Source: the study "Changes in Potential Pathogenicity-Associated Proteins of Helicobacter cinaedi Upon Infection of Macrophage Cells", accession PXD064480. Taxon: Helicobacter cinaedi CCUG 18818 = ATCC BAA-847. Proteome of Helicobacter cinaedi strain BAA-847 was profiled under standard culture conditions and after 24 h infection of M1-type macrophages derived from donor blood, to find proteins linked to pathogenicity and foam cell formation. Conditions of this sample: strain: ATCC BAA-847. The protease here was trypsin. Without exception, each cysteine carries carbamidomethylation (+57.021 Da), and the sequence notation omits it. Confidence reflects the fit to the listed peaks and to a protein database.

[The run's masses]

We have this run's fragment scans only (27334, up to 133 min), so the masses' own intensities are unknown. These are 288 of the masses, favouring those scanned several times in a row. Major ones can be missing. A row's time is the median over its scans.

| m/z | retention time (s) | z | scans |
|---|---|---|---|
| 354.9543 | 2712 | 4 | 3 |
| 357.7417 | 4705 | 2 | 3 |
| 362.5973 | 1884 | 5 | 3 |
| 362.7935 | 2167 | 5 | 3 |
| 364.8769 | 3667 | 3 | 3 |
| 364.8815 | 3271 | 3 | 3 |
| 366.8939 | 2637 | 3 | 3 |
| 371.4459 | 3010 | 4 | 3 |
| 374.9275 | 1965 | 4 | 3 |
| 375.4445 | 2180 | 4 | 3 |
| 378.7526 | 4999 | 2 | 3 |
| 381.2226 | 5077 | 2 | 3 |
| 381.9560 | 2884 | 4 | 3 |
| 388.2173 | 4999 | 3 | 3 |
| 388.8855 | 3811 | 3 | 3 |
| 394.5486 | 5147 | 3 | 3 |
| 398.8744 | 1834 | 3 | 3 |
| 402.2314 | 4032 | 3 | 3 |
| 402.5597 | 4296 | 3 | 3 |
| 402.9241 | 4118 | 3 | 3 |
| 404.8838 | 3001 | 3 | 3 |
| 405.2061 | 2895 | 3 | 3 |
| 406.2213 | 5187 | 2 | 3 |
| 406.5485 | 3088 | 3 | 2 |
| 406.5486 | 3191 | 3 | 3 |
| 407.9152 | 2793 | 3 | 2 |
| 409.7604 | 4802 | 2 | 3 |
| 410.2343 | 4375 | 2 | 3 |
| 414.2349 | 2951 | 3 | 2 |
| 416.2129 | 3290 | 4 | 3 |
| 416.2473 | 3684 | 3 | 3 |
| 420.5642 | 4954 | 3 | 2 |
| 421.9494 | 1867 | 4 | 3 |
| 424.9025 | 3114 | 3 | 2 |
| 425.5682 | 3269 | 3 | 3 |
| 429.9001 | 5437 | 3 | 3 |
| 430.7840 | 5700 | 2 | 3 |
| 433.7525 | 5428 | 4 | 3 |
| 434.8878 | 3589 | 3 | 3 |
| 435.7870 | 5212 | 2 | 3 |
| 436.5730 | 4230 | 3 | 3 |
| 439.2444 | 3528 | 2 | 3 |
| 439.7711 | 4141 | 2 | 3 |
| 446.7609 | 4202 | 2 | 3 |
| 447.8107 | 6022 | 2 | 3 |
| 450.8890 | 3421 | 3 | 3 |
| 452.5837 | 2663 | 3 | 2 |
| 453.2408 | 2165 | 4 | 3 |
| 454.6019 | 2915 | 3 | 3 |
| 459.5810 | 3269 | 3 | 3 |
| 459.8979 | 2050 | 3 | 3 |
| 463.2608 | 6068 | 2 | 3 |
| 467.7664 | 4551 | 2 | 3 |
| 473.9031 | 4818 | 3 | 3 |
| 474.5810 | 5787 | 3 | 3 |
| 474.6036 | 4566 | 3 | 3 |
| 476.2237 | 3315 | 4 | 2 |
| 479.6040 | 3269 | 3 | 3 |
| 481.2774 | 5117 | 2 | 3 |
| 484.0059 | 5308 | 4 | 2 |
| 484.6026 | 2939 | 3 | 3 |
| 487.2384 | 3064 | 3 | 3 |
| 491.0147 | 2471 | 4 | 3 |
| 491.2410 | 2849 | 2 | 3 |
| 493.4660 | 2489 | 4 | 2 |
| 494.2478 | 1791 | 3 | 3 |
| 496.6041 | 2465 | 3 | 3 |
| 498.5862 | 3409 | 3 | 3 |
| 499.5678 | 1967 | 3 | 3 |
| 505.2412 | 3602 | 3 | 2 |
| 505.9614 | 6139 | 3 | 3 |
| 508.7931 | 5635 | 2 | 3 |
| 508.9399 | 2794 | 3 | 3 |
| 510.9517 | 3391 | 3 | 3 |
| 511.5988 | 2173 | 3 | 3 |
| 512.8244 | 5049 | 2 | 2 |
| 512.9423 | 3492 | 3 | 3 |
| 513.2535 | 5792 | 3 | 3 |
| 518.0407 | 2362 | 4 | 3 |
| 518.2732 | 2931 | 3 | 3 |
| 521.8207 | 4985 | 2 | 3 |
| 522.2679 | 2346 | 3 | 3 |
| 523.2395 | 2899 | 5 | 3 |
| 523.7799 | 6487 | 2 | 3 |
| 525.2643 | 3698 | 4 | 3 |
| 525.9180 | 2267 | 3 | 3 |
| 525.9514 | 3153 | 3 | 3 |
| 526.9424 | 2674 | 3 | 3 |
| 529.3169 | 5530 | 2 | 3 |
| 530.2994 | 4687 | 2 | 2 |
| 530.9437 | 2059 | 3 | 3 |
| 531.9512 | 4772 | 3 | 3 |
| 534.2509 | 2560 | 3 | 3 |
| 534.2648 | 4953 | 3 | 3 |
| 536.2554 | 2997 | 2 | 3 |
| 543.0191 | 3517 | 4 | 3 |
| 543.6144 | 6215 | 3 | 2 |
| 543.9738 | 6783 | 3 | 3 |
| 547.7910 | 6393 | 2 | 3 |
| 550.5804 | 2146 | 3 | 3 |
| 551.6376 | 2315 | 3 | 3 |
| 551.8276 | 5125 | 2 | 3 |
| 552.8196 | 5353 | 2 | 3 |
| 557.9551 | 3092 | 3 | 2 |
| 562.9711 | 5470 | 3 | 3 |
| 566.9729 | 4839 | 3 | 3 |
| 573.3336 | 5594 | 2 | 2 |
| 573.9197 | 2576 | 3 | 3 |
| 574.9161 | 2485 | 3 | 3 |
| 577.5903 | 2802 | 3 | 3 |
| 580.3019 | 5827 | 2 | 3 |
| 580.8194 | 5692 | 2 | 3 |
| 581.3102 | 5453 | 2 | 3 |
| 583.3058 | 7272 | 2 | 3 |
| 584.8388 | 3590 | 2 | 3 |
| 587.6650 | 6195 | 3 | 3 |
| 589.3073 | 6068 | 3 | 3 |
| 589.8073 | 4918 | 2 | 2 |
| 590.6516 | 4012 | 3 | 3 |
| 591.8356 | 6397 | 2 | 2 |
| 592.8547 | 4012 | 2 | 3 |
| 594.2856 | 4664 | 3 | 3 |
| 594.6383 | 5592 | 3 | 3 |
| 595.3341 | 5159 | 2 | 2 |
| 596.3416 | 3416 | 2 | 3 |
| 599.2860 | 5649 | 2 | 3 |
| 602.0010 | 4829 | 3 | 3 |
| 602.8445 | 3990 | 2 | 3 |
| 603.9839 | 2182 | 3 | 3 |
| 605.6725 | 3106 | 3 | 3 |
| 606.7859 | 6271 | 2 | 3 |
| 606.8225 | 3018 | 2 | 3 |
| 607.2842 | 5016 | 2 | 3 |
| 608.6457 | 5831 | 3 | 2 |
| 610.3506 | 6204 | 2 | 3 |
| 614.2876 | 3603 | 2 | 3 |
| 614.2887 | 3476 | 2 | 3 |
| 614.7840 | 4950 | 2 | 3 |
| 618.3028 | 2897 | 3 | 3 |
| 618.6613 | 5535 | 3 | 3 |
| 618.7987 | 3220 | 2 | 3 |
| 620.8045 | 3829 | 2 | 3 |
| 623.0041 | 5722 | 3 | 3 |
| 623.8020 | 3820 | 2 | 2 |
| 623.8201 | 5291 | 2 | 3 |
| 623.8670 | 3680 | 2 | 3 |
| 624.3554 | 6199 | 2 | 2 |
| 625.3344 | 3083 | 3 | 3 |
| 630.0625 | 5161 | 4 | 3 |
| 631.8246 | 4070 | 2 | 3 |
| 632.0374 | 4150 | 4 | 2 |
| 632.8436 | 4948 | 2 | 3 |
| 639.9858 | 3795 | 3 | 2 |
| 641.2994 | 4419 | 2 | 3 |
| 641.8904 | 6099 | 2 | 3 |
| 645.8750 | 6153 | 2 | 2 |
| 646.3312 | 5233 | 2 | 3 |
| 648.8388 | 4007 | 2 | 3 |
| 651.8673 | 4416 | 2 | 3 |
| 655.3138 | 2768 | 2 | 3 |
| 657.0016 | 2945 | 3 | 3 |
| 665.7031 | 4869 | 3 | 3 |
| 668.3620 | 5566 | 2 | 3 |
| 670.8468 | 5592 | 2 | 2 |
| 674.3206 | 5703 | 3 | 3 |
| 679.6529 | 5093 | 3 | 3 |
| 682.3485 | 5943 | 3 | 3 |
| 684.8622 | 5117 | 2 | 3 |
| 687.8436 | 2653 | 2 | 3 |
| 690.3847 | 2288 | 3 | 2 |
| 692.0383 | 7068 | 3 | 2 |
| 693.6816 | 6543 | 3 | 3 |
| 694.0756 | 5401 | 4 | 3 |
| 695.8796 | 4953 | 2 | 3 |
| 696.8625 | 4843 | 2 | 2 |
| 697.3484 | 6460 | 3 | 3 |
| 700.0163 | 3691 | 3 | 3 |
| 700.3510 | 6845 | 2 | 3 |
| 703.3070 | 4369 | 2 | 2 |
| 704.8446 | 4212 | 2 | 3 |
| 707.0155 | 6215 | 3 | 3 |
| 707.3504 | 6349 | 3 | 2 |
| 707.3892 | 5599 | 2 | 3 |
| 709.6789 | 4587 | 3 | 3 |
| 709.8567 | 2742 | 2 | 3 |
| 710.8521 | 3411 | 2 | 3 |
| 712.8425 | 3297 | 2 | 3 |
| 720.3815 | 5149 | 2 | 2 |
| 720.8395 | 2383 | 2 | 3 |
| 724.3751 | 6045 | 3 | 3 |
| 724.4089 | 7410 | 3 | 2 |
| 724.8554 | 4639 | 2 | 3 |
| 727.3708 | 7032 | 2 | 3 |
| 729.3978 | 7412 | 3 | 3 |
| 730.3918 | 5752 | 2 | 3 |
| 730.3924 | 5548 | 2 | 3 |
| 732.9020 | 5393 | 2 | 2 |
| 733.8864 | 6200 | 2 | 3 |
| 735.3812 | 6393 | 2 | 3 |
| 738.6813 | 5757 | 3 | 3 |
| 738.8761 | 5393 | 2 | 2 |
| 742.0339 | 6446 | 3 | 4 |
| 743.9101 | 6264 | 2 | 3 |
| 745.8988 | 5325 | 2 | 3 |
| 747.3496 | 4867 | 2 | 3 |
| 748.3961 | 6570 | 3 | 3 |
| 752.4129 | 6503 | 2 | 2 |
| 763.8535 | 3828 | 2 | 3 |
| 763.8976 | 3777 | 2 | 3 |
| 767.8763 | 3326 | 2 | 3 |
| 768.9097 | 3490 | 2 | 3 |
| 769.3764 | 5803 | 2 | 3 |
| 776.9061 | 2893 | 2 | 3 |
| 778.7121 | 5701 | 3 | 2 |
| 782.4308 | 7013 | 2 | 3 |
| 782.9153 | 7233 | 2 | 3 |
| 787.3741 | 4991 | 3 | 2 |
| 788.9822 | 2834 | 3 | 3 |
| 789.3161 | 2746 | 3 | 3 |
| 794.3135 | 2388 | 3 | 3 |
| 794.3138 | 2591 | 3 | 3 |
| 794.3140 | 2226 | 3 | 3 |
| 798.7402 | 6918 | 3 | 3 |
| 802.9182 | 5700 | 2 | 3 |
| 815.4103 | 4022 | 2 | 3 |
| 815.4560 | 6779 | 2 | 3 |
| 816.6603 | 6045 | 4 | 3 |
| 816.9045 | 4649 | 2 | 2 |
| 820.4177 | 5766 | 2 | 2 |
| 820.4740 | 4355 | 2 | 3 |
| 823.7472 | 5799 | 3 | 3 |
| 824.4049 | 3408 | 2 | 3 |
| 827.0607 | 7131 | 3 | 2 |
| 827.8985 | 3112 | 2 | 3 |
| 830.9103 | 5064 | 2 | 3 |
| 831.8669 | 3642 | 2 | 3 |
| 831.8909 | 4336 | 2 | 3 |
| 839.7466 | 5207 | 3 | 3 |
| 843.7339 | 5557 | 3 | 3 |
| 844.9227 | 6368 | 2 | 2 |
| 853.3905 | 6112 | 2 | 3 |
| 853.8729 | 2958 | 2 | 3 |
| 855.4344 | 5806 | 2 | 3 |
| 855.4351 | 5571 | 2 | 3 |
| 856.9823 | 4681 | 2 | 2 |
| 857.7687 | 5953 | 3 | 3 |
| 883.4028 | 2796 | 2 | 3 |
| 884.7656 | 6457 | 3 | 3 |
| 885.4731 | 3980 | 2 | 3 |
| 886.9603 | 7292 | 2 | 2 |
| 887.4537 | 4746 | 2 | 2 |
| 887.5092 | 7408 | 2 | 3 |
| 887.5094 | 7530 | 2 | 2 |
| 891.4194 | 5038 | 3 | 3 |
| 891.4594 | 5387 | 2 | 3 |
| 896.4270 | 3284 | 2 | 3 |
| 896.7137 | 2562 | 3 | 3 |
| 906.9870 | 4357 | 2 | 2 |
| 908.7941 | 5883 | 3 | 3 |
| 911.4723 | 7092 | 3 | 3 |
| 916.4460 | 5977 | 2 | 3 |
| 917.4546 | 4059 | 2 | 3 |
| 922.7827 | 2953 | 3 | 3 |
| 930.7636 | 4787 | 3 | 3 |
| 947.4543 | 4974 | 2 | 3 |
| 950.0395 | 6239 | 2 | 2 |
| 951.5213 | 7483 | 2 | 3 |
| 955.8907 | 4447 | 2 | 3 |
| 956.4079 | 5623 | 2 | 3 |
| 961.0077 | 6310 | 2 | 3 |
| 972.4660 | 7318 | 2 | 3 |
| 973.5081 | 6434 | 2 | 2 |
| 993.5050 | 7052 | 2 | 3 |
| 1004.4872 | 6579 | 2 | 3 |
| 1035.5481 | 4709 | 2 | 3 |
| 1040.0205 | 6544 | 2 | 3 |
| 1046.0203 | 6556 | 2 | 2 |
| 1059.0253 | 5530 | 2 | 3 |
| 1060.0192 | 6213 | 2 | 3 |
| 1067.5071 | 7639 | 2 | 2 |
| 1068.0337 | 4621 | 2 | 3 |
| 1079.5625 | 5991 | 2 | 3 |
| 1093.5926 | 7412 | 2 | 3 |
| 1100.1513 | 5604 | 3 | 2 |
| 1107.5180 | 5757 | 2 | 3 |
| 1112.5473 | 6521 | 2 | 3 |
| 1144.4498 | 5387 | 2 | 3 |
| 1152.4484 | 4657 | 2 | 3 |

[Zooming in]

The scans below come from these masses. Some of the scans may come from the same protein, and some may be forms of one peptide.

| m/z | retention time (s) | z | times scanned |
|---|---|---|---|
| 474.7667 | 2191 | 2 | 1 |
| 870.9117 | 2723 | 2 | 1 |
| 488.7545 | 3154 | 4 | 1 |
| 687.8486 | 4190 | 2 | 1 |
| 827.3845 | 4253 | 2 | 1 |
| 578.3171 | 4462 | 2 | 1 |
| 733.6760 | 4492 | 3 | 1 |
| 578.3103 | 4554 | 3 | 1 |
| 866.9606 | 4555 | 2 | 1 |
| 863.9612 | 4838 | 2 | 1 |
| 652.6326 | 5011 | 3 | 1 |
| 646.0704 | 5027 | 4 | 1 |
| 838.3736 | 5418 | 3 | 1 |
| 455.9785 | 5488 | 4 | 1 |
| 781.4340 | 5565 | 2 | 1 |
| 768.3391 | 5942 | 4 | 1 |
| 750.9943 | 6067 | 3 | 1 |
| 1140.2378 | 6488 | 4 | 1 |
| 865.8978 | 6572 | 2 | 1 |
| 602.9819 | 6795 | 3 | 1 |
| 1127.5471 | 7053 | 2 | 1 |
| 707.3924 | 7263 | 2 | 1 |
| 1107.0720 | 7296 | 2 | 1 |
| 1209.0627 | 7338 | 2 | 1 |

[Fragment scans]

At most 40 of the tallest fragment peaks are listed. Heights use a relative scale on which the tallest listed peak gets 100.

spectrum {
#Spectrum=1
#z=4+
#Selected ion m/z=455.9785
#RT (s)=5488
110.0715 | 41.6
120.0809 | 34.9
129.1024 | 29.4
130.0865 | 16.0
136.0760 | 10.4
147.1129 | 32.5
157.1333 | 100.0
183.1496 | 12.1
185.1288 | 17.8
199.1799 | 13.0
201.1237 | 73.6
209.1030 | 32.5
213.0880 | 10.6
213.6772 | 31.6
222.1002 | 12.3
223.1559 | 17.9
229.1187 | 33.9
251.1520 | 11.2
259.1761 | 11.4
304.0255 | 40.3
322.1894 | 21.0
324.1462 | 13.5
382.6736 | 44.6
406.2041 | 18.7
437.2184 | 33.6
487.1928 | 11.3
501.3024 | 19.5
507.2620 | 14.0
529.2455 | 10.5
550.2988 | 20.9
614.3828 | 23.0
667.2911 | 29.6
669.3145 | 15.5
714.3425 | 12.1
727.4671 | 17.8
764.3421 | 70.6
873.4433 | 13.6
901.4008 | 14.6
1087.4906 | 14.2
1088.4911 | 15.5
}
Ions assigned: 147.11 [y1+ +K] | 507.26 [y4+ +TQM] | 667.29 [y5+ +C] | 764.34 [y6+ +P] | 382.67 [y6++] | 901.40 [y7+ +H] | 1087.49 [y8+ +W] | 669.31 [y10++ +HI] | 185.13 [b2+ +AL] | 129.10 [y1-H2O+] | 130.09 [y1-NH3+] | 157.13 [a2+] | 201.12 [internal-LD-CO] | 209.10 [internal-AH] | 223.16 [internal-HI-CO] | 229.12 [internal-LD] | 251.15 [internal-HI] | 322.19 [internal-LAH] | 324.15 [internal-WH] | 110.07 [immonium H] | 1088.49 [y8+ isotope]
Putative IDs:
#1 ALDLAHIWHPCTQMK | almost certain

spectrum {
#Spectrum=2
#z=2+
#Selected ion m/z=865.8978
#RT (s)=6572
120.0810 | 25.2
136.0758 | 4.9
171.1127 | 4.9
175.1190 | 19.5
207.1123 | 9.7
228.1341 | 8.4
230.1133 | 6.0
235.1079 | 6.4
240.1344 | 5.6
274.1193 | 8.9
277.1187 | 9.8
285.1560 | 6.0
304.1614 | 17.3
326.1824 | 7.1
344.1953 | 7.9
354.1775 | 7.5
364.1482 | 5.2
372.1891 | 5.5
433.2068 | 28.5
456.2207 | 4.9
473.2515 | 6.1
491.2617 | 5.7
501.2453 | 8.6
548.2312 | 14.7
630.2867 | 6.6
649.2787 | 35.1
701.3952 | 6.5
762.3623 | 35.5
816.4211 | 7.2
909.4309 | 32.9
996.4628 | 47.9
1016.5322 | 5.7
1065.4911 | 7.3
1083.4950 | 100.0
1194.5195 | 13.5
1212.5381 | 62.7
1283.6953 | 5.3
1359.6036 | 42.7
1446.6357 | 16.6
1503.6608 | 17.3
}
Ions assigned: 175.12 [y1+ +R] | 304.16 [y2+ +E] | 433.21 [y3+ +E] | 548.23 [y4+ +D] | 649.28 [y5+ +T] | 762.36 [y6+ +L] | 909.43 [y7+ +F] | 996.46 [y8+ +S] | 1083.50 [y9+ +S] | 1212.54 [y10+ +E] | 1359.60 [y11+ +F] | 1446.64 [y12+ +S] | 1503.66 [y13+ +G] | 228.13 [b3+ +GGL] | 285.16 [b4+ +G] | 372.19 [b5+ +S] | 1065.49 [y9-H2O+] | 1194.52 [y10-H2O+] | 354.18 [b5-H2O+] | 501.25 [b6-H2O+] | 630.29 [b7-H2O+] | 344.20 [a5+] | 171.11 [internal-GL] | 207.11 [internal-SF-CO] | 235.11 [internal-SF] | 277.12 [internal-FE] | 364.15 [internal-SFE] | 120.08 [immonium F]
Putative IDs:
#1 GGLGSFESSFLTDEER | almost certain

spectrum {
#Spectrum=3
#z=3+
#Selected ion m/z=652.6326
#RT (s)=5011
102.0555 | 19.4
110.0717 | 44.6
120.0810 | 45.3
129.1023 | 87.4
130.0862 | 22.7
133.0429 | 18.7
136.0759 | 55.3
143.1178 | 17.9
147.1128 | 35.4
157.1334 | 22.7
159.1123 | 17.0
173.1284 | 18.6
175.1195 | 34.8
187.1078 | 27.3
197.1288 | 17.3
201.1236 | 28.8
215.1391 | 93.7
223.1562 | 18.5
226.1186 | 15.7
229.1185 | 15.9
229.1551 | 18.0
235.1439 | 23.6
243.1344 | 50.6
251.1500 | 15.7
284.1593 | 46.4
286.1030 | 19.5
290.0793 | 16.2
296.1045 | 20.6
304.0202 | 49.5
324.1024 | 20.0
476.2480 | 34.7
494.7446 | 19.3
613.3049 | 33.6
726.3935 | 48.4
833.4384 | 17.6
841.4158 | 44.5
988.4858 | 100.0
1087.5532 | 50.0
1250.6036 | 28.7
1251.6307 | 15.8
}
Ions assigned: 175.12 [y1+ +R] | 476.25 [y4+ +TAE] | 613.30 [y5+ +H] | 726.39 [y6+ +L] | 841.42 [y7+ +D] | 988.49 [y8+ +F] | 494.74 [y8++] | 1087.55 [y9+ +V] | 1250.60 [y10+ +Y] | 243.13 [b2+ +LE] | 215.14 [a2+] | 201.12 [internal-DL-CO] | 223.16 [internal-LH-CO] | 229.12 [internal-DL] | 251.15 [internal-LH] | 290.08 [internal-EC] | 296.10 [internal-CY-CO] | 324.10 [internal-CY] | 102.06 [immonium E] | 110.07 [immonium H] | 120.08 [immonium F] | 133.04 [immonium C(cam)] | 136.08 [immonium Y]
Putative IDs:
#1 LESSECYVFDLHTAER | almost certain

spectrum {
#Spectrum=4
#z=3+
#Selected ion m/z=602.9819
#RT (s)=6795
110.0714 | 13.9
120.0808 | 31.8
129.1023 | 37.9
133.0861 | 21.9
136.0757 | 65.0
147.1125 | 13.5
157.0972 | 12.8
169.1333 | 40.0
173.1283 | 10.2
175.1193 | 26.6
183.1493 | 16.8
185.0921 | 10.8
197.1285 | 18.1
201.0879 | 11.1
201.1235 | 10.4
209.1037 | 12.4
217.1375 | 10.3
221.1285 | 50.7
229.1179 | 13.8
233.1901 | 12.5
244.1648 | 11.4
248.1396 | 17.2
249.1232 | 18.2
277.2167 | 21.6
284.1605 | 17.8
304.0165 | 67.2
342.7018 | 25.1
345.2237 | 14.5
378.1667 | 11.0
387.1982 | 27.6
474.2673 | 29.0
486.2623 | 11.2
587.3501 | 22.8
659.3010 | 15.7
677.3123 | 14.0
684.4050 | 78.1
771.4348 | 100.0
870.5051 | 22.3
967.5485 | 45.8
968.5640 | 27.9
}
Ions assigned: 175.12 [y1+ +R] | 345.22 [y3+ +GL] | 474.27 [y4+ +E] | 587.35 [y5+ +I] | 684.41 [y6+ +P] | 342.70 [y6++] | 771.43 [y7+ +S] | 870.51 [y8+ +V] | 967.55 [y9+ +P] | 249.12 [b2+ +TF] | 378.17 [b3+ +E] | 677.31 [b6+ +VEA] | 659.30 [b6-H2O+] | 221.13 [a2+] | 157.10 [internal-SP-CO] | 169.13 [internal-PV-CO] | 185.09 [internal-SP] | 197.13 [internal-PV] | 201.09 [internal-EA] | 201.12 [internal-EV-CO] | 229.12 [internal-EV] | 284.16 [internal-PVS] | 120.08 [immonium F] | 136.08 [immonium Y]
Putative IDs:
#1 TFEVEAYPVSPIEGLR | almost certain

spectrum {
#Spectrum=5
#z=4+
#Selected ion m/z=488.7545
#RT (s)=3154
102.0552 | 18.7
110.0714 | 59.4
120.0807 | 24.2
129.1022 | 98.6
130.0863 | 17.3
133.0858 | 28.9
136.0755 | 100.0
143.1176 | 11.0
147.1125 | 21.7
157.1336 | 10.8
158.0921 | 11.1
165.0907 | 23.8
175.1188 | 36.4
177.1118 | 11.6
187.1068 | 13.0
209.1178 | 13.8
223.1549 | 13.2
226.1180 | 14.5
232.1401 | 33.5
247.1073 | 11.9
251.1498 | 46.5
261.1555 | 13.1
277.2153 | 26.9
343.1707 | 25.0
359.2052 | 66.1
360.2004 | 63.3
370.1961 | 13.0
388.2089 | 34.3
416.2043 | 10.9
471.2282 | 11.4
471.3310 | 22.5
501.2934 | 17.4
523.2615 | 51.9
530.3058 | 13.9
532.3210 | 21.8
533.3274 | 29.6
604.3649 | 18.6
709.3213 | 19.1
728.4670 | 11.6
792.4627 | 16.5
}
Ions assigned: 175.12 [y1+ +R] | 232.14 [y2+ +G] | 360.20 [y3+ +Q] | 523.26 [y4+ +Y] | 709.32 [y6+ +GE] | 251.15 [b2+ +LH] | 388.21 [b3+ +H] | 501.29 [b4+ +L] | 158.09 [y1-NH3+] | 343.17 [y3-NH3+] | 370.20 [b3-H2O+] | 223.15 [a2+] | 102.06 [immonium E] | 110.07 [immonium H] | 136.08 [immonium Y]
Putative IDs:
#1 LHHLLDSKGELGEYQGR | almost certain

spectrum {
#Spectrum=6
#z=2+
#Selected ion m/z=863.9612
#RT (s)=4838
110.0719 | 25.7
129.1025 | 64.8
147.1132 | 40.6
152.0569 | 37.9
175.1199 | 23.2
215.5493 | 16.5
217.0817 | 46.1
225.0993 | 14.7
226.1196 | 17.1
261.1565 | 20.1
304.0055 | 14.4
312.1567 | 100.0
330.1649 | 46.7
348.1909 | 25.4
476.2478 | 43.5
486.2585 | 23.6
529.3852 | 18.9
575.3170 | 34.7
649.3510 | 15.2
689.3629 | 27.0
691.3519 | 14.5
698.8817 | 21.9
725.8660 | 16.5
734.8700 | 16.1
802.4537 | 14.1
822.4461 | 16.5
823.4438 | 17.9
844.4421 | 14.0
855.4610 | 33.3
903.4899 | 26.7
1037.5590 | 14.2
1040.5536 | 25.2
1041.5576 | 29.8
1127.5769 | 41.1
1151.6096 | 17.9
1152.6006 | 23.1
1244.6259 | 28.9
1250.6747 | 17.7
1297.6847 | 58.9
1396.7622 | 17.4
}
Ions assigned: 147.11 [y1+ +K] | 261.16 [y2+ +N] | 348.19 [y3+ +S] | 476.25 [y5+ +GA] | 575.32 [y6+ +V] | 689.36 [y7+ +N] | 802.45 [y8+ +L] | 903.49 [y9+ +T] | 1040.55 [y10+ +H] | 1127.58 [y11+ +S] | 1297.68 [y13+ +GL] | 649.35 [y13++] | 1396.76 [y14+ +V] | 698.88 [y14++] | 217.08 [b2+ +DT] | 330.16 [b3+ +I] | 486.26 [b5+ +VG] | 823.44 [b8+ +LSH] | 1037.56 [b10+ +TL] | 1151.61 [b11+ +N] | 1250.67 [b12+ +V] | 129.10 [y1-H2O+] | 312.16 [b3-H2O+] | 225.10 [internal-SH] | 110.07 [immonium H] | 1041.56 [y10+ isotope]
Putative IDs:
#1 DTIVGLSHTLNVGASNK via the M+1 peak | highly likely

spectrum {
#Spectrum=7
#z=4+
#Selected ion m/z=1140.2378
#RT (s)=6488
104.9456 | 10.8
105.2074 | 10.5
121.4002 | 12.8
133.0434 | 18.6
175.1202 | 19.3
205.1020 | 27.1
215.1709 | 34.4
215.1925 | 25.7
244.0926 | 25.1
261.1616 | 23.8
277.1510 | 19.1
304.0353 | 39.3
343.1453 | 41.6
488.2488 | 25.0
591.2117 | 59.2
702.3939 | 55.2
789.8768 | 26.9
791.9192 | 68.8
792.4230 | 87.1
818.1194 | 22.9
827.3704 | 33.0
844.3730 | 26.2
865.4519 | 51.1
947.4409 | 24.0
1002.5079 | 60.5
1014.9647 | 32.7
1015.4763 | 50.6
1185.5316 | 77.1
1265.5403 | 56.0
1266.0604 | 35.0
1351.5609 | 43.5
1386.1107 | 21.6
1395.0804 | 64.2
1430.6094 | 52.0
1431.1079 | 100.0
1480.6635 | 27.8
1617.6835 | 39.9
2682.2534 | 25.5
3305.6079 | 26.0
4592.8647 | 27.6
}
Ions assigned: 175.12 [y1+ +R] | 702.39 [y6+] | 865.45 [y7+ +Y] | 1002.51 [y8+ +H] | 1014.96 [y16++] | 1185.53 [y19++ +PED] | 1265.54 [y20++ +C] | 1351.56 [y22++ +GD] | 1395.08 [y23++ +S] | 1430.61 [y24++ +A] | 1617.68 [y27++ +CN[Deamidated]V] | 591.21 [b5+] | 1386.11 [y23-H2O++] | 205.10 [a2+] | 244.09 [internal-NE] | 261.16 [internal-IF] | 133.04 [immonium C(cam)] | 1431.11 [y24++ isotope]
Putative IDs:
#1 MTDNEIFLCSICN[Deamidated]VASGDCPEDCKYCTQSVHYGTQIQR | about even
#2 MTDNEIFLCSICNVASGDCPEDCKYCTQSVHYGTQIQR via the M+1 peak | less likely

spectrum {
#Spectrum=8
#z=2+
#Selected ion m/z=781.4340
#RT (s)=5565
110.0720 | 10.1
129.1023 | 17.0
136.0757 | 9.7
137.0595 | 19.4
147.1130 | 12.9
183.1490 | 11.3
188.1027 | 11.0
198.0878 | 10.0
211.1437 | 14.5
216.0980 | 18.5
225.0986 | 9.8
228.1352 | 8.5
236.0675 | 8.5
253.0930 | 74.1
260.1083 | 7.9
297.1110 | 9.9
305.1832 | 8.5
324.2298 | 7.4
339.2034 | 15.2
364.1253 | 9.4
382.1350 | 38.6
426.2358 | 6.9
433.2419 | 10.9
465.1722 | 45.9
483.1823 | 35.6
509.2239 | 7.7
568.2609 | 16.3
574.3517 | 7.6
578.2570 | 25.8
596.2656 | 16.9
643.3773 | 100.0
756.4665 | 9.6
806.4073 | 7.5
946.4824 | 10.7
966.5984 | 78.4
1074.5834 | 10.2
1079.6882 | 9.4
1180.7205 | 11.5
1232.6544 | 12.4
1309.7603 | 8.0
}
Ions assigned: 147.11 [y1+ +K] | 305.18 [y3+ +SA] | 433.24 [y4+ +Q] | 643.38 [y6+ +PI] | 756.47 [y7+ +I] | 966.60 [y9+ +PL] | 1079.69 [y10+ +L] | 1180.72 [y11+ +T] | 1309.76 [y12+ +E] | 253.09 [b2+ +DH] | 382.14 [b3+ +E] | 483.18 [b4+ +T] | 596.27 [b5+ +L] | 806.41 [b7+ +PL] | 129.10 [y1-H2O+] | 364.13 [b3-H2O+] | 465.17 [b4-H2O+] | 578.26 [b5-H2O+] | 225.10 [a2+] | 183.15 [internal-LP-CO] | 188.10 [internal-QS-CO] | 198.09 [internal-QS-H2O] | 211.14 [internal-LP] | 216.10 [internal-QS] | 324.23 [internal-LPL] | 339.20 [internal-PIQ] | 426.24 [internal-PIQS] | 110.07 [immonium H]
Putative IDs:
#1 DHETLPLIPIQSAK | almost certain

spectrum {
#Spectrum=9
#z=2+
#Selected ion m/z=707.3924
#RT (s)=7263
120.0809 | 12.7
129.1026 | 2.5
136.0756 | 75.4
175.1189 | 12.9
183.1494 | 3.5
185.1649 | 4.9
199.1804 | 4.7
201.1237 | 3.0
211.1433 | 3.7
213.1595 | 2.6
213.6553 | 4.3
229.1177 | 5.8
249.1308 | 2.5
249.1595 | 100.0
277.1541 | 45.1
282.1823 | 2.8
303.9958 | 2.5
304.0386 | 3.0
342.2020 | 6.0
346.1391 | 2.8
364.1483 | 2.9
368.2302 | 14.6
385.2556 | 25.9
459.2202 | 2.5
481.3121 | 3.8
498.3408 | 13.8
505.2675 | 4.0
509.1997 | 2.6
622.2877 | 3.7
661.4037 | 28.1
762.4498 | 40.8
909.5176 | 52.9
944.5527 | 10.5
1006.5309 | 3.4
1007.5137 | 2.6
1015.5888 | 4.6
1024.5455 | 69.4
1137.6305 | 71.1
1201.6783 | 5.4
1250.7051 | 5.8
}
Ions assigned: 175.12 [y1+ +R] | 385.26 [y3+ +PI] | 498.34 [y4+ +L] | 661.40 [y5+ +Y] | 762.45 [y6+ +T] | 909.52 [y7+ +F] | 1024.55 [y8+ +D] | 1137.63 [y9+ +L] | 1250.71 [y10+ +L] | 277.15 [b2+ +YL] | 505.27 [b4+ +LD] | 368.23 [y3-NH3+] | 481.31 [y4-NH3+] | 1006.53 [y8-H2O+] | 1007.51 [y8-NH3+] | 249.16 [a2+] | 183.15 [internal-LP-CO] | 201.12 [internal-LD-CO] | 211.14 [internal-LP] | 229.12 [internal-LD] | 342.20 [internal-LLD] | 346.14 [internal-DFT-H2O] | 364.15 [internal-DFT] | 120.08 [immonium F] | 136.08 [immonium Y]
Putative IDs:
#1 YLLDFTYLPIR | almost certain

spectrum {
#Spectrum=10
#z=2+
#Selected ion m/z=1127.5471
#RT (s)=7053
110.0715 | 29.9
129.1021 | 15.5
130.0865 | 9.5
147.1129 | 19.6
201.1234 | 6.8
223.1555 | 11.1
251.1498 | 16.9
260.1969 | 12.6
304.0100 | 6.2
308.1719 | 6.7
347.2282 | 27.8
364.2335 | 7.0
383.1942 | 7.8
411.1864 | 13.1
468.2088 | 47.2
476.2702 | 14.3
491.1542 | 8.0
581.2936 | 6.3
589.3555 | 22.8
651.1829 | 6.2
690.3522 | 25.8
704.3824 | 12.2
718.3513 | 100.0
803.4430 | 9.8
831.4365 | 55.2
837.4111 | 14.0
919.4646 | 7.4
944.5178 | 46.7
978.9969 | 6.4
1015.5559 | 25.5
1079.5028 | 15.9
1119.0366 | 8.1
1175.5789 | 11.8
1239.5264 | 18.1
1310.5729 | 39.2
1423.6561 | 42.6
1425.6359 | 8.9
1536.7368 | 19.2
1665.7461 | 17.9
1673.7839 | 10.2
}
Ions assigned: 147.11 [y1+ +K] | 260.20 [y2+ +L] | 347.23 [y3+ +S] | 476.27 [y4+ +E] | 589.36 [y5+ +L] | 704.38 [y6+ +D] | 919.46 [y9+ +GSA] | 1079.50 [y10+ +C] | 1239.53 [y11+ +C] | 1310.57 [y12+ +A] | 1423.66 [y13+ +I] | 1536.74 [y14+ +I] | 1673.78 [y15+ +H] | 979.00 [y18++ +LGL] | 411.19 [b4+] | 468.21 [b5+ +G] | 581.29 [b6+ +L] | 718.35 [b7+ +H] | 831.44 [b8+ +I] | 944.52 [b9+ +I] | 1015.56 [b10+ +A] | 1175.58 [b11+ +C] | 1665.75 [b16+] | 129.10 [y1-H2O+] | 130.09 [y1-NH3+] | 383.19 [a4+] | 690.35 [a7+] | 803.44 [a8+] | 1119.04 [p-NH3++] | 201.12 [internal-SL] | 223.16 [internal-LH-CO] | 251.15 [internal-LH] | 308.17 [internal-GLH] | 364.23 [internal-LHI] | 110.07 [immonium H]
Putative IDs:
#1 [Gln->pyro-Glu]-QADLGLHIIACCGSADLESLK | almost certain

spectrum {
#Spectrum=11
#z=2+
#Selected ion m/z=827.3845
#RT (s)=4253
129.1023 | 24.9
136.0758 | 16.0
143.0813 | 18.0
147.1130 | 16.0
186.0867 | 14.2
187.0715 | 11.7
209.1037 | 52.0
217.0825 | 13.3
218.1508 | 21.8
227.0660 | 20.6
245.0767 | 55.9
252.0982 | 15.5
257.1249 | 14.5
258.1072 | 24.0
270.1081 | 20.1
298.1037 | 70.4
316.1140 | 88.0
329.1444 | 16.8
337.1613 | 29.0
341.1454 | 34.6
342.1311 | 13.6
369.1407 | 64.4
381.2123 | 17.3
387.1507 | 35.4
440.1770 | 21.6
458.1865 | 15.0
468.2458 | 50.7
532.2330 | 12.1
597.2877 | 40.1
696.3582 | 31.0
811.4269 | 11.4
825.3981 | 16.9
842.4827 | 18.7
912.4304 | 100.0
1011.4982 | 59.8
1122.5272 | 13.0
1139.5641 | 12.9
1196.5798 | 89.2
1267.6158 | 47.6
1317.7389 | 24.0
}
Ions assigned: 147.11 [y1+ +K] | 218.15 [y2+ +A] | 381.21 [y3+ +Y] | 468.25 [y4+ +S] | 597.29 [y5+ +E] | 696.36 [y6+ +V] | 825.40 [y7+ +E] | 912.43 [y8+ +S] | 1011.50 [y9+ +V] | 1139.56 [y10+ +Q] | 1196.58 [y11+ +G] | 1267.62 [y12+ +A] | 245.08 [b2+ +ED] | 316.11 [b3+ +A] | 387.15 [b4+ +A] | 458.19 [b5+ +A] | 129.10 [y1-H2O+] | 1122.53 [y10-NH3+] | 227.07 [b2-H2O+] | 298.10 [b3-H2O+] | 369.14 [b4-H2O+] | 440.18 [b5-H2O+] | 217.08 [a2+] | 143.08 [internal-AA] | 186.09 [internal-GQ] | 187.07 [internal-DA] | 257.12 [internal-AGQ] | 258.11 [internal-DAA] | 329.14 [internal-DAAA] | 136.08 [immonium Y]
Putative IDs:
#1 EDAAAGQVSEVESYAK | almost certain

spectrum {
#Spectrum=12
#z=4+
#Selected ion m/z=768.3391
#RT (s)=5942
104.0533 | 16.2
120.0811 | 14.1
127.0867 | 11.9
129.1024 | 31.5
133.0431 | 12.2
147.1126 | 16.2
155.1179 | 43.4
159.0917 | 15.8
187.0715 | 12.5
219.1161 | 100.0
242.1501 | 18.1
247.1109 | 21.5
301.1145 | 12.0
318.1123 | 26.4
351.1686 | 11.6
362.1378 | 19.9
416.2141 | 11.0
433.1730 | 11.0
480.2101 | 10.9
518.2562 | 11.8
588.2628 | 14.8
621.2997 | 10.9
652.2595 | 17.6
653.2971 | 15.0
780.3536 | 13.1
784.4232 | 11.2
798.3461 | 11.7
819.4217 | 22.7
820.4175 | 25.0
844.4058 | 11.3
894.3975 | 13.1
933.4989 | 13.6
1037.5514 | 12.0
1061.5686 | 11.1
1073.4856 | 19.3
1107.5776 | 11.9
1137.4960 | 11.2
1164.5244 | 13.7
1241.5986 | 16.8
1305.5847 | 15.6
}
Ions assigned: no ion series assigned
Putative IDs: no peptide assigned

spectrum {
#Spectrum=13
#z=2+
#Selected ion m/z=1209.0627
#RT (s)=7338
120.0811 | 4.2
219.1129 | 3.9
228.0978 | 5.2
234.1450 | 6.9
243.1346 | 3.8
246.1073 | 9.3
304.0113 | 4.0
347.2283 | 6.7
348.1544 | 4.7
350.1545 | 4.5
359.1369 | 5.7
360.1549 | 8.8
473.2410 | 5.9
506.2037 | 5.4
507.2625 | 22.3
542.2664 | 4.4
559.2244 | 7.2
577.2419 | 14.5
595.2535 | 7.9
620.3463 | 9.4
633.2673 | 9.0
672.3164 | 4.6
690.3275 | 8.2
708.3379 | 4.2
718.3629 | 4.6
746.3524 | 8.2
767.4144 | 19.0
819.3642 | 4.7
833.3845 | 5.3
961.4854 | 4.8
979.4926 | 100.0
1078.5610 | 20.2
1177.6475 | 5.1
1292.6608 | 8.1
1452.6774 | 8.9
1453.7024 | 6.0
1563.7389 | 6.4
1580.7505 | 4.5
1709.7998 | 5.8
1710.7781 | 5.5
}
Ions assigned: 234.15 [y2+ +SK] | 347.23 [y3+ +L] | 507.26 [y4+ +C] | 620.35 [y5+ +L] | 767.41 [y6+ +F] | 979.49 [y8+ +PD] | 1078.56 [y9+ +V] | 1177.65 [y10+ +V] | 1292.66 [y11+ +D] | 1452.68 [y12+ +C] | 1580.75 [y13+ +Q] | 1709.80 [y14+ +E] | 246.11 [b3+ +TGS] | 595.25 [b6+ +MFA] | 708.34 [b7+ +L] | 961.49 [y8-H2O+] | 1563.74 [y13-NH3+] | 228.10 [b3-H2O+] | 359.14 [b4-H2O+] | 506.20 [b5-H2O+] | 577.24 [b6-H2O+] | 690.33 [b7-H2O+] | 819.36 [b8-H2O+] | 219.11 [internal-FA] | 243.13 [internal-LE] | 350.15 [internal-MFA] | 360.15 [internal-PDF] | 473.24 [internal-PDFL] | 633.27 [internal-PDFLC] | 746.35 [internal-PDFLCL] | 120.08 [immonium F]
Putative IDs:
#1 TGSMFALEQCDVVPDFLCLSK | almost certain

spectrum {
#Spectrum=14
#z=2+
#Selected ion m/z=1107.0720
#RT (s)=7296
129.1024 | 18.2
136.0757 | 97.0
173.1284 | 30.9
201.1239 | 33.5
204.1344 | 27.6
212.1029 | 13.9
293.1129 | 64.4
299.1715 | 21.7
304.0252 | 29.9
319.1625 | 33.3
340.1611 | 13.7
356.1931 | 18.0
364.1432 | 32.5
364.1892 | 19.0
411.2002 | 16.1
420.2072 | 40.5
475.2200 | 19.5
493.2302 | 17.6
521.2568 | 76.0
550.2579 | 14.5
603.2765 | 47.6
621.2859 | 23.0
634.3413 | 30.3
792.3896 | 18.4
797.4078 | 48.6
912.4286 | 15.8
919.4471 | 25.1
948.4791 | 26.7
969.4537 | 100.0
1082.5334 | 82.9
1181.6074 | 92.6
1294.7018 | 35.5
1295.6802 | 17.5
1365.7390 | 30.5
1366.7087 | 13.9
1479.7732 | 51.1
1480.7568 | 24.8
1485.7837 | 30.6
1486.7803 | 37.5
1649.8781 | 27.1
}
Ions assigned: 204.13 [y2+ +GK] | 319.16 [y3+ +D] | 420.21 [y4+ +T] | 521.26 [y5+ +T] | 634.34 [y6+ +L] | 797.41 [y7+ +Y] | 912.43 [y8+ +D] | 969.45 [y9+ +G] | 1082.53 [y10+ +L] | 1181.61 [y11+ +V] | 1294.70 [y12+ +I] | 1365.74 [y13+ +A] | 1479.77 [y14+ +N] | 1649.88 [y16+ +GI] | 201.12 [b2+ +SL] | 364.19 [b3+ +Y] | 493.23 [b4+ +E] | 621.29 [b6+ +AG] | 919.45 [b9+ +INA] | 129.10 [y1-H2O+] | 475.22 [b4-H2O+] | 603.28 [b6-H2O+] | 173.13 [a2+] | 293.11 [internal-YE] | 299.17 [internal-INA] | 356.19 [internal-AGIN] | 136.08 [immonium Y]
Putative IDs:
#1 SLYEAGINAIVLGDYLTTDGK | almost certain

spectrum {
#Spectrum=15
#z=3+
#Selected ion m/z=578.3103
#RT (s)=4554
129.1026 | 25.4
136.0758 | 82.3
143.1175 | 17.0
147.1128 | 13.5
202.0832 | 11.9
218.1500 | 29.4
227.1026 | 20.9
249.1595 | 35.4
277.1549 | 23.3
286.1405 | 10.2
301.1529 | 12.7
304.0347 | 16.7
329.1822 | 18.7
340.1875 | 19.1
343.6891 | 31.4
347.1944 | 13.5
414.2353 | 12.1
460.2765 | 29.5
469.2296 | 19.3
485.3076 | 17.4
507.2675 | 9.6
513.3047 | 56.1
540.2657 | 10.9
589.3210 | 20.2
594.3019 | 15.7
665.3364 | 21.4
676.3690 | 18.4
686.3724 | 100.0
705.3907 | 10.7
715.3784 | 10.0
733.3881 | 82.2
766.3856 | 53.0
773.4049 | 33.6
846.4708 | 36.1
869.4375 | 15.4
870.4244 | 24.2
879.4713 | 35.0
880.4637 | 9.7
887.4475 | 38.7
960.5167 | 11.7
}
Ions assigned: 147.11 [y1+ +K] | 218.15 [y2+ +A] | 347.19 [y3+ +E] | 460.28 [y4+ +L] | 589.32 [y5+ +E] | 686.37 [y6+ +P] | 343.69 [y6++] | 773.40 [y7+ +S] | 887.45 [y8+ +N] | 301.15 [b3+ +KGD] | 414.24 [b4+ +L] | 513.30 [b5+ +V] | 676.37 [b6+ +Y] | 733.39 [b7+ +G] | 846.47 [b8+ +I] | 960.52 [b9+ +N] | 129.10 [y1-H2O+] | 329.18 [y3-H2O+] | 869.44 [y8-H2O+] | 870.42 [y8-NH3+] | 715.38 [b7-H2O+] | 485.31 [a5+] | 705.39 [a7+] | 202.08 [internal-NS] | 227.10 [internal-PE] | 286.14 [internal-GDL] | 340.19 [internal-PEL] | 469.23 [internal-PELE] | 540.27 [internal-PELEA] | 136.08 [immonium Y]
Putative IDs:
#1 KGDLVYGINSPELEAK | almost certain

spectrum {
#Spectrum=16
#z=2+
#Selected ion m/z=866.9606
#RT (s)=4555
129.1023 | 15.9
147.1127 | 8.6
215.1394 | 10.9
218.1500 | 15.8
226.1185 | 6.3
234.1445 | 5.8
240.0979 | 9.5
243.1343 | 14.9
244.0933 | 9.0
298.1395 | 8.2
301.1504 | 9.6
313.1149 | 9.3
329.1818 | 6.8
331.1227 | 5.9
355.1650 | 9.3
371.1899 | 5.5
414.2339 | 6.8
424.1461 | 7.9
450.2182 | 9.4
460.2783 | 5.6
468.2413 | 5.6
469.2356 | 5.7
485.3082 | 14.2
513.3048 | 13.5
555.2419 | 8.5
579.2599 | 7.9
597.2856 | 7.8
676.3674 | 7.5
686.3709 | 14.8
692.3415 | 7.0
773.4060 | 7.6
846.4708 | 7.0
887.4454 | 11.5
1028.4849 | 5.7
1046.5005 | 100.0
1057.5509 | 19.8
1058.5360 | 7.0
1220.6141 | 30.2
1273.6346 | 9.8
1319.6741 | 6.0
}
Same neutral mass as scan 15, at another charge and at about the same time. The peaks in common include that scan's b6+, b8+, y1+, y2+, y4+, y6+, y7+ and y8+.
Ions assigned: 147.11 [y1+ +K] | 218.15 [y2+ +A] | 460.28 [y4+ +LE] | 686.37 [y6+ +PE] | 773.41 [y7+ +S] | 887.45 [y8+ +N] | 1057.55 [y10+ +GI] | 1220.61 [y11+ +Y] | 1319.67 [y12+ +V] | 301.15 [b3+ +KGD] | 414.23 [b4+ +L] | 513.30 [b5+ +V] | 676.37 [b6+ +Y] | 846.47 [b8+ +GI] | 1273.63 [b12+] | 129.10 [y1-H2O+] | 329.18 [y3-H2O+] | 485.31 [a5+]
Putative IDs:
#1 KGDLVYGINSPELEAK | almost certain
Probably co-isolated: IEQDSIPQELESESK/2 at m/z 866.42, with 234.14 [y2+] | 243.13 [b2+] | 371.19 [b3+] | 450.22 [y4+] | 579.26 [y5+] | 692.34 [y6+] | 1046.50 [y9+]

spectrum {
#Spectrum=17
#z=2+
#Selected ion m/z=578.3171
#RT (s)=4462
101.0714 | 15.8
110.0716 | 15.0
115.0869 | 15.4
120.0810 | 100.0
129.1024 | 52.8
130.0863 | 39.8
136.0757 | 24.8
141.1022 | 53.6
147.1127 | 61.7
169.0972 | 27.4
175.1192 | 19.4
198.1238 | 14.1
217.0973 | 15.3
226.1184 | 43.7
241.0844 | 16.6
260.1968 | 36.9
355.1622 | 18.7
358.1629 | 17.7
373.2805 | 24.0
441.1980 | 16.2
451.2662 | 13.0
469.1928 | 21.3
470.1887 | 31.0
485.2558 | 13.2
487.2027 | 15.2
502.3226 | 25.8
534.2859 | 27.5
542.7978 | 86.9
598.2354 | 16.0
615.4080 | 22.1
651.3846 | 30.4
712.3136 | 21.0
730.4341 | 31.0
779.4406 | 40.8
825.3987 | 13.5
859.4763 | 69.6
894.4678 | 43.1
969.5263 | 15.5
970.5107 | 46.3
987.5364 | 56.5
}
Ions assigned: 147.11 [y1+ +K] | 260.20 [y2+ +L] | 373.28 [y3+ +L] | 502.32 [y4+ +E] | 615.41 [y5+ +I] | 730.43 [y6+ +D] | 859.48 [y7+ +E] | 987.54 [y8+ +Q] | 542.80 [y9++ +P] | 169.10 [b2+ +AP] | 129.10 [y1-H2O+] | 130.09 [y1-NH3+] | 969.53 [y8-H2O+] | 970.51 [y8-NH3+] | 534.29 [y9-NH3++] | 141.10 [a2+] | 198.12 [internal-PQ-CO] | 226.12 [internal-PQ] | 355.16 [internal-PQE] | 358.16 [internal-EDI] | 470.19 [internal-PQED] | 487.20 [internal-EDIE] | 712.31 [internal-PQEDIE] | 101.07 [immonium Q]
Putative IDs:
#1 APQEDIELLK | almost certain
Probably co-isolated: FNDGASILYR/2 at m/z 578.29, with 175.12 [y1+] | 451.27 [y3+] | 651.38 [y5+] | 779.44 [y7+] | 894.47 [y8+]

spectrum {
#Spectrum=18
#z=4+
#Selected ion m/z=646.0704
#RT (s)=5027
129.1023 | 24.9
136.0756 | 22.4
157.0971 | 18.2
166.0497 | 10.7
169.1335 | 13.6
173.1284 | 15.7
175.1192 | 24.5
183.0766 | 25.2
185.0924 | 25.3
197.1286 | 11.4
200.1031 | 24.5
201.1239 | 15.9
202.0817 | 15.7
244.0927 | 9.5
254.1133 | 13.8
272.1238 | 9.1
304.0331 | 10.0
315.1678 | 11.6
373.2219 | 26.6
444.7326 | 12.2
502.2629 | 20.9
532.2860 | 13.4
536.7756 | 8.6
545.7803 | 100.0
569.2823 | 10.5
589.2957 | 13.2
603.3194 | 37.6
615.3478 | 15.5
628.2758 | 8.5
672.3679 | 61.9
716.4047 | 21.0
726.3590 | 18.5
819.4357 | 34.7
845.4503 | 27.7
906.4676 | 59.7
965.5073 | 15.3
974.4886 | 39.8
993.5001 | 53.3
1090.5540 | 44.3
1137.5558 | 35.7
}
Ions assigned: no ion series assigned
Putative IDs: not identified
Part of the spectrum fits: LSPSSFGLEPTR/2 at m/z 645.84, with 175.12 [y1+] | 201.12 [b2+] | 373.22 [y3+] | 502.26 [y4+] | 615.35 [y5+] | 672.37 [y6+] | 819.44 [y7+] | 906.47 [y8+] | 993.50 [y9+] | 1090.55 [y10+]

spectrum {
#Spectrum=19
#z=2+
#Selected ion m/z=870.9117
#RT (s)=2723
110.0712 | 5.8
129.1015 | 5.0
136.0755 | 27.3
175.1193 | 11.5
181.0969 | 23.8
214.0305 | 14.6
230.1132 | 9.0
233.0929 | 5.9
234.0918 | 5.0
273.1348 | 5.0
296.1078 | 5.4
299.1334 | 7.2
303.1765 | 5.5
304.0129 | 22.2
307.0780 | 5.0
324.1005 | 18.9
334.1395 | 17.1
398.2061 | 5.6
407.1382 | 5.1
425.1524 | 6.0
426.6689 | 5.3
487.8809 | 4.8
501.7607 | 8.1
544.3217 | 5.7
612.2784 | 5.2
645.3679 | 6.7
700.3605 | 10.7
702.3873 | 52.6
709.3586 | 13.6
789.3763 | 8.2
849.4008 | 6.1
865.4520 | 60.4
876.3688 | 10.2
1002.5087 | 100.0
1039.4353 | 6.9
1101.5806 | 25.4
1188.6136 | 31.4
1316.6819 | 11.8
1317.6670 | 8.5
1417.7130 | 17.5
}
Ions assigned: 175.12 [y1+ +R] | 303.18 [y2+ +Q] | 544.32 [y4+ +QI] | 645.37 [y5+ +T] | 702.39 [y6+ +G] | 865.45 [y7+ +Y] | 1002.51 [y8+ +H] | 501.76 [y8++] | 1101.58 [y9+ +V] | 1188.61 [y10+ +S] | 1316.68 [y11+ +Q] | 1417.71 [y12+ +T] | 709.36 [y12++] | 789.38 [y13++ +C] | 324.10 [b2+ +YC] | 425.15 [b3+ +T] | 876.37 [b7+] | 1039.44 [b8+ +Y] | 700.36 [y12-H2O++] | 407.14 [b3-H2O+] | 296.11 [a2+] | 230.11 [internal-TQ] | 110.07 [immonium H] | 136.08 [immonium Y]
Putative IDs:
#1 YCTQSVHYGTQIQR | almost certain

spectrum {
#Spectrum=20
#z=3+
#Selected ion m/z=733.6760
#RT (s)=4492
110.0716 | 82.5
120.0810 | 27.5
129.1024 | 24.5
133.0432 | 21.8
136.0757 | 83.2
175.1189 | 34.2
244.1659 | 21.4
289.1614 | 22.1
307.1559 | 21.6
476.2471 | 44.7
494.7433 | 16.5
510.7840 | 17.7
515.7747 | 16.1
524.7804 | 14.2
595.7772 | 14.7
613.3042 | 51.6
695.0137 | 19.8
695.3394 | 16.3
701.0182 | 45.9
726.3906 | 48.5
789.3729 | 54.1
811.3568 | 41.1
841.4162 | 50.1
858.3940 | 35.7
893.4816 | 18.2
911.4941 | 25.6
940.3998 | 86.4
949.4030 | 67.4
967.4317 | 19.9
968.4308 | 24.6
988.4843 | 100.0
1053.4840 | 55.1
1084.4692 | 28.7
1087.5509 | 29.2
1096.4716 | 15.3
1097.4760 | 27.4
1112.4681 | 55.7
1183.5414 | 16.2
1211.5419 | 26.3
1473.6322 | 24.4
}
Against scan 3, the neutral mass is about 243.13 Da heavier. The peaks in common include scan 3's y1+, y4+, y5+, y6+, y7+, y8+, y8++ and y9+.
Ions assigned: 175.12 [y1+ +R] | 476.25 [y4+ +TAE] | 613.30 [y5+ +H] | 307.16 [y5++] | 726.39 [y6+ +L] | 841.42 [y7+ +D] | 988.48 [y8+ +F] | 494.74 [y8++] | 1087.55 [y9+ +V] | 789.37 [b7+] | 949.40 [b8+ +C] | 1112.47 [b9+ +Y] | 1211.54 [b10+ +V] | 1473.63 [b12+ +FD] | 1084.47 [a9+] | 1183.54 [a10+] | 110.07 [immonium H] | 120.08 [immonium F] | 133.04 [immonium C(cam)] | 136.08 [immonium Y]
Putative IDs:
#1 SRLESSECYVFDLHTAER | almost certain

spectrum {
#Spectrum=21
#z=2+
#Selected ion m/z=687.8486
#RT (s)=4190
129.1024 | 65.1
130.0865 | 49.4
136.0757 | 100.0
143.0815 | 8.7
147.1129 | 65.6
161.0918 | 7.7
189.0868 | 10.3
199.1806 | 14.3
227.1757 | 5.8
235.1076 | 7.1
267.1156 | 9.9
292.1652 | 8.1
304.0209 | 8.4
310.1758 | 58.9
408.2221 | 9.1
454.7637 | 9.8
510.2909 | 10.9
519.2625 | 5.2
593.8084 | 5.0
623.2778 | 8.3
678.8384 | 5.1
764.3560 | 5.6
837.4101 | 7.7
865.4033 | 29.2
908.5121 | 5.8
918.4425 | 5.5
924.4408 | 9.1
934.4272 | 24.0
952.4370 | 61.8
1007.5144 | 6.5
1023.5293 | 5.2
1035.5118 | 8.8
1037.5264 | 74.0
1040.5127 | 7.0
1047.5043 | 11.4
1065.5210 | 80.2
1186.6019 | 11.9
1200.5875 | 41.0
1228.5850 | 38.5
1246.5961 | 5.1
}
Ions assigned: 147.11 [y1+ +K] | 310.18 [y2+ +Y] | 510.29 [y4+ +SL] | 908.51 [y7+ +RLE] | 454.76 [y7++] | 1186.60 [y9+ +YD] | 593.81 [y9++] | 189.09 [b2+ +ST] | 623.28 [b5+ +YDR] | 865.40 [b7+ +LE] | 952.44 [b8+ +S] | 1065.52 [b9+ +L] | 1228.59 [b10+ +Y] | 129.10 [y1-H2O+] | 130.09 [y1-NH3+] | 292.17 [y2-H2O+] | 934.43 [b8-H2O+] | 1047.50 [b9-H2O+] | 161.09 [a2+] | 837.41 [a7+] | 924.44 [a8+] | 1037.53 [a9+] | 1200.59 [a10+] | 678.84 [p-H2O++] | 136.08 [immonium Y]
Putative IDs:
#1 STYDRLESLYK | almost certain

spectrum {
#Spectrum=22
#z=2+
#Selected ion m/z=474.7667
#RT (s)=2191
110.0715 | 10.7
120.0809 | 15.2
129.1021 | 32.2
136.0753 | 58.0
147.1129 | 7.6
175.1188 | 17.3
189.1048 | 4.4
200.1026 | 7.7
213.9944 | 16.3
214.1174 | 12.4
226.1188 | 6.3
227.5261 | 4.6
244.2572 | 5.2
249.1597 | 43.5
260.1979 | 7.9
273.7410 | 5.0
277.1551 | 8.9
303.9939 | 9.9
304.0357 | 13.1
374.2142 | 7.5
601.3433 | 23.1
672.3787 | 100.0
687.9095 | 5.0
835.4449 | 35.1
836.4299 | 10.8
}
Ions assigned: 175.12 [y1+ +R] | 374.21 [y3+ +QA] | 601.34 [y5+ +QV] | 672.38 [y6+ +A] | 835.44 [y7+ +Y] | 277.16 [b2+ +IY] | 249.16 [a2+] | 200.10 [internal-AQ] | 136.08 [immonium Y]
Putative IDs:
#1 IYAQVQAR | almost certain

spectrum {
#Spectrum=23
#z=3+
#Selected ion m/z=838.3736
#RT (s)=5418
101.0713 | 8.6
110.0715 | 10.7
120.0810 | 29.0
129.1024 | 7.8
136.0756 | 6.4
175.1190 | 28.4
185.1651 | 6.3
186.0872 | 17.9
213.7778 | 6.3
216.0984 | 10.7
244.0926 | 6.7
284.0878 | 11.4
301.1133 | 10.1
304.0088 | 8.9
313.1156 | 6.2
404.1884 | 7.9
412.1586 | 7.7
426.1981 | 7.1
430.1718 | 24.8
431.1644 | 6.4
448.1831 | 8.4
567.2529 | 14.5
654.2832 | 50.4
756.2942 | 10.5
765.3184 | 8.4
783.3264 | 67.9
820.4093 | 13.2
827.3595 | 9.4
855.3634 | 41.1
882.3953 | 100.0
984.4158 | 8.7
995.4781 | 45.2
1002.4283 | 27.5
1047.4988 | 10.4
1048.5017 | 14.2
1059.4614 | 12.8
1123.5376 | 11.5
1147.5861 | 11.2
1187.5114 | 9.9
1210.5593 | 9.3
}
Ions assigned: 175.12 [y1+ +R] | 404.19 [y3+ +ND] | 567.25 [y4+ +Y] | 654.28 [y5+ +S] | 783.33 [y6+ +E] | 882.40 [y7+ +V] | 995.48 [y8+ +I] | 1123.54 [y9+ +Q] | 1210.56 [y10+ +S] | 430.17 [b3+ +EYH] | 756.29 [b6+ +PDN] | 855.36 [b7+ +V] | 1002.43 [b8+ +F] | 1059.46 [b9+ +G] | 1187.51 [b10+ +Q] | 765.32 [y6-H2O+] | 412.16 [b3-H2O+] | 984.42 [b8-H2O+] | 186.09 [internal-GQ] | 216.10 [internal-SQ] | 244.09 [internal-QD] | 301.11 [internal-GQD] | 426.20 [internal-PDNV] | 448.18 [internal-FGQD] | 101.07 [immonium Q] | 110.07 [immonium H] | 120.08 [immonium F] | 136.08 [immonium Y]
Putative IDs:
#1 EYHPDNVFGQDSQIVESYNDR via the M+1 peak | almost certain

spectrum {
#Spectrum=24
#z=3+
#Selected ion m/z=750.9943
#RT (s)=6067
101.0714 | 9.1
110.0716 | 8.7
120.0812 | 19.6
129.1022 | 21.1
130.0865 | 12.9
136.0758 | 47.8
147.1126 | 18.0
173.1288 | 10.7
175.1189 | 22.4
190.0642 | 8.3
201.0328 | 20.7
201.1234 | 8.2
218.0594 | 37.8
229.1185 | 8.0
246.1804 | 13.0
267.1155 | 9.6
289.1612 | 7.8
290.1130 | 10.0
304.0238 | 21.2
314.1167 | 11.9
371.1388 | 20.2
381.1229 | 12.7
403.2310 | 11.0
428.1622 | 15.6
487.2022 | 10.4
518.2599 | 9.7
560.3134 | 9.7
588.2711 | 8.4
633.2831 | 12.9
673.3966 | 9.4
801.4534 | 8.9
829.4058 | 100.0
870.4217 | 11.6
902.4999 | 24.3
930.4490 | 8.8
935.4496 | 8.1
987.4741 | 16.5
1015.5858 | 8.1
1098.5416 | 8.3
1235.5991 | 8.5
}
Ions assigned: 147.11 [y1+ +K] | 246.18 [y2+ +V] | 1098.54 [y9+] | 1235.60 [y10+ +H] | 218.06 [b2+ +GC] | 381.12 [b3+ +Y] | 129.10 [y1-H2O+] | 130.09 [y1-NH3+] | 190.06 [a2+] | 101.07 [immonium Q] | 110.07 [immonium H] | 120.08 [immonium F] | 136.08 [immonium Y]
Putative IDs:
#1 GCYMTLECHYQDDFALVK via the M+1 peak | highly likely

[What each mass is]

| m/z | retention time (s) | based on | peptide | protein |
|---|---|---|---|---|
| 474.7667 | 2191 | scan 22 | IYAQVQAR | Auxiliary transport protein, membrane fusion protein (MFP) family protein (A0AAI8MQ47) |
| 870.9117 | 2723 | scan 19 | YCTQSVHYGTQIQR | bioB |
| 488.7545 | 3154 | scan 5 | LHHLLDSKGELGEYQGR | DnaJ domain protein (A0AAI8MPQ1) |
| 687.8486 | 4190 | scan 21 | STYDRLESLYK | Auxiliary transport protein, membrane fusion protein (MFP) family protein (A0AAI8MQ47) |
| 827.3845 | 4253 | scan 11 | EDAAAGQVSEVESYAK | Auxiliary transport protein, membrane fusion protein (MFP) family protein (A0AAI8MQ47) |
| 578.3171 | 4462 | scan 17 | APQEDIELLK | bioB |
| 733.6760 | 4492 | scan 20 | SRLESSECYVFDLHTAER | Uncharacterized protein (A0AAI8ML61) |
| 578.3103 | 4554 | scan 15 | KGDLVYGINSPELEAK | Auxiliary transport protein, membrane fusion protein (MFP) family protein (A0AAI8MQ47) |
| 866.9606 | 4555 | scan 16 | KGDLVYGINSPELEAK | Auxiliary transport protein, membrane fusion protein (MFP) family protein (A0AAI8MQ47) |
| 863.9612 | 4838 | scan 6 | DTIVGLSHTLNVGASNK via the M+1 peak | Gp5/Type VI secretion system Vgr protein OB-fold domain-containing protein (A0AAI8QHD2) |
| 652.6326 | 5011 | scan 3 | LESSECYVFDLHTAER | Uncharacterized protein (A0AAI8ML61) |
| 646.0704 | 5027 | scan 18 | no label | - |
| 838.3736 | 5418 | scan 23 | EYHPDNVFGQDSQIVESYNDR via the M+1 peak | DnaJ domain protein (A0AAI8MPQ1) |
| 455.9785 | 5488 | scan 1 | ALDLAHIWHPCTQMK | bioA |
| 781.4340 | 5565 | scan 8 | DHETLPLIPIQSAK | bioA |
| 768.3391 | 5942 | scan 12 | no label | - |
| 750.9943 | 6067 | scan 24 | GCYMTLECHYQDDFALVK via the M+1 peak | DnaJ domain protein (A0AAI8MPQ1) |
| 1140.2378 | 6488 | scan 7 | MTDNEIFLCSICN[Deamidated]VASGDCPEDCKYCTQSVHYGTQIQR (uncertain) | bioB |
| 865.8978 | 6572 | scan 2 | GGLGSFESSFLTDEER | DnaJ domain protein (A0AAI8MPQ1) |
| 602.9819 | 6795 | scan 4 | TFEVEAYPVSPIEGLR | Auxiliary transport protein, membrane fusion protein (MFP) family protein (A0AAI8MQ47) |
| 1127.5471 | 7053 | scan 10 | [Gln->pyro-Glu]-QADLGLHIIACCGSADLESLK | bioB |
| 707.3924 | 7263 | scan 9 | YLLDFTYLPIR | DnaJ domain protein (A0AAI8MPQ1) |
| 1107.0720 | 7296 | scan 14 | SLYEAGINAIVLGDYLTTDGK | bioB |
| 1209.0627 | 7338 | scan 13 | TGSMFALEQCDVVPDFLCLSK | bioA |

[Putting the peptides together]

- Scans 1, 8 and 13: 3 peptides of Adenosylmethionine-8-amino-7-oxononanoate aminotransferase (bioA, A0AAI8QI56). These scans cover residues 6-34 and 261-281 of its 437 residues.
- Scans 2, 5, 9, 23 and 24: 5 peptides of DnaJ domain protein (HCBAA847_2181, A0AAI8MPQ1). These scans cover residues 73-89, 115-125, 219-234, 238-255 and 264-284 of its 302 residues.
- Scans 3 and 20: 2 peptides of Uncharacterized protein (HCBAA847_2342, A0AAI8ML61). These scans cover residues 32-49 of its 70 residues.
- Scans 4, 11, 15, 16, 21 and 22: 5 peptides of Auxiliary transport protein, membrane fusion protein (MFP) family protein (HCBAA847_2114, A0AAI8MQ47). These scans cover residues 39-46, 71-86, 132-142, 191-206 and 304-319 of its 327 residues.
- Scans 7, 10, 14, 17 and 19: 5 peptides of Biotin synthase (bioB, A0AAI8MN35). These scans cover residues 1-38, 88-108 and 240-270 of its 281 residues.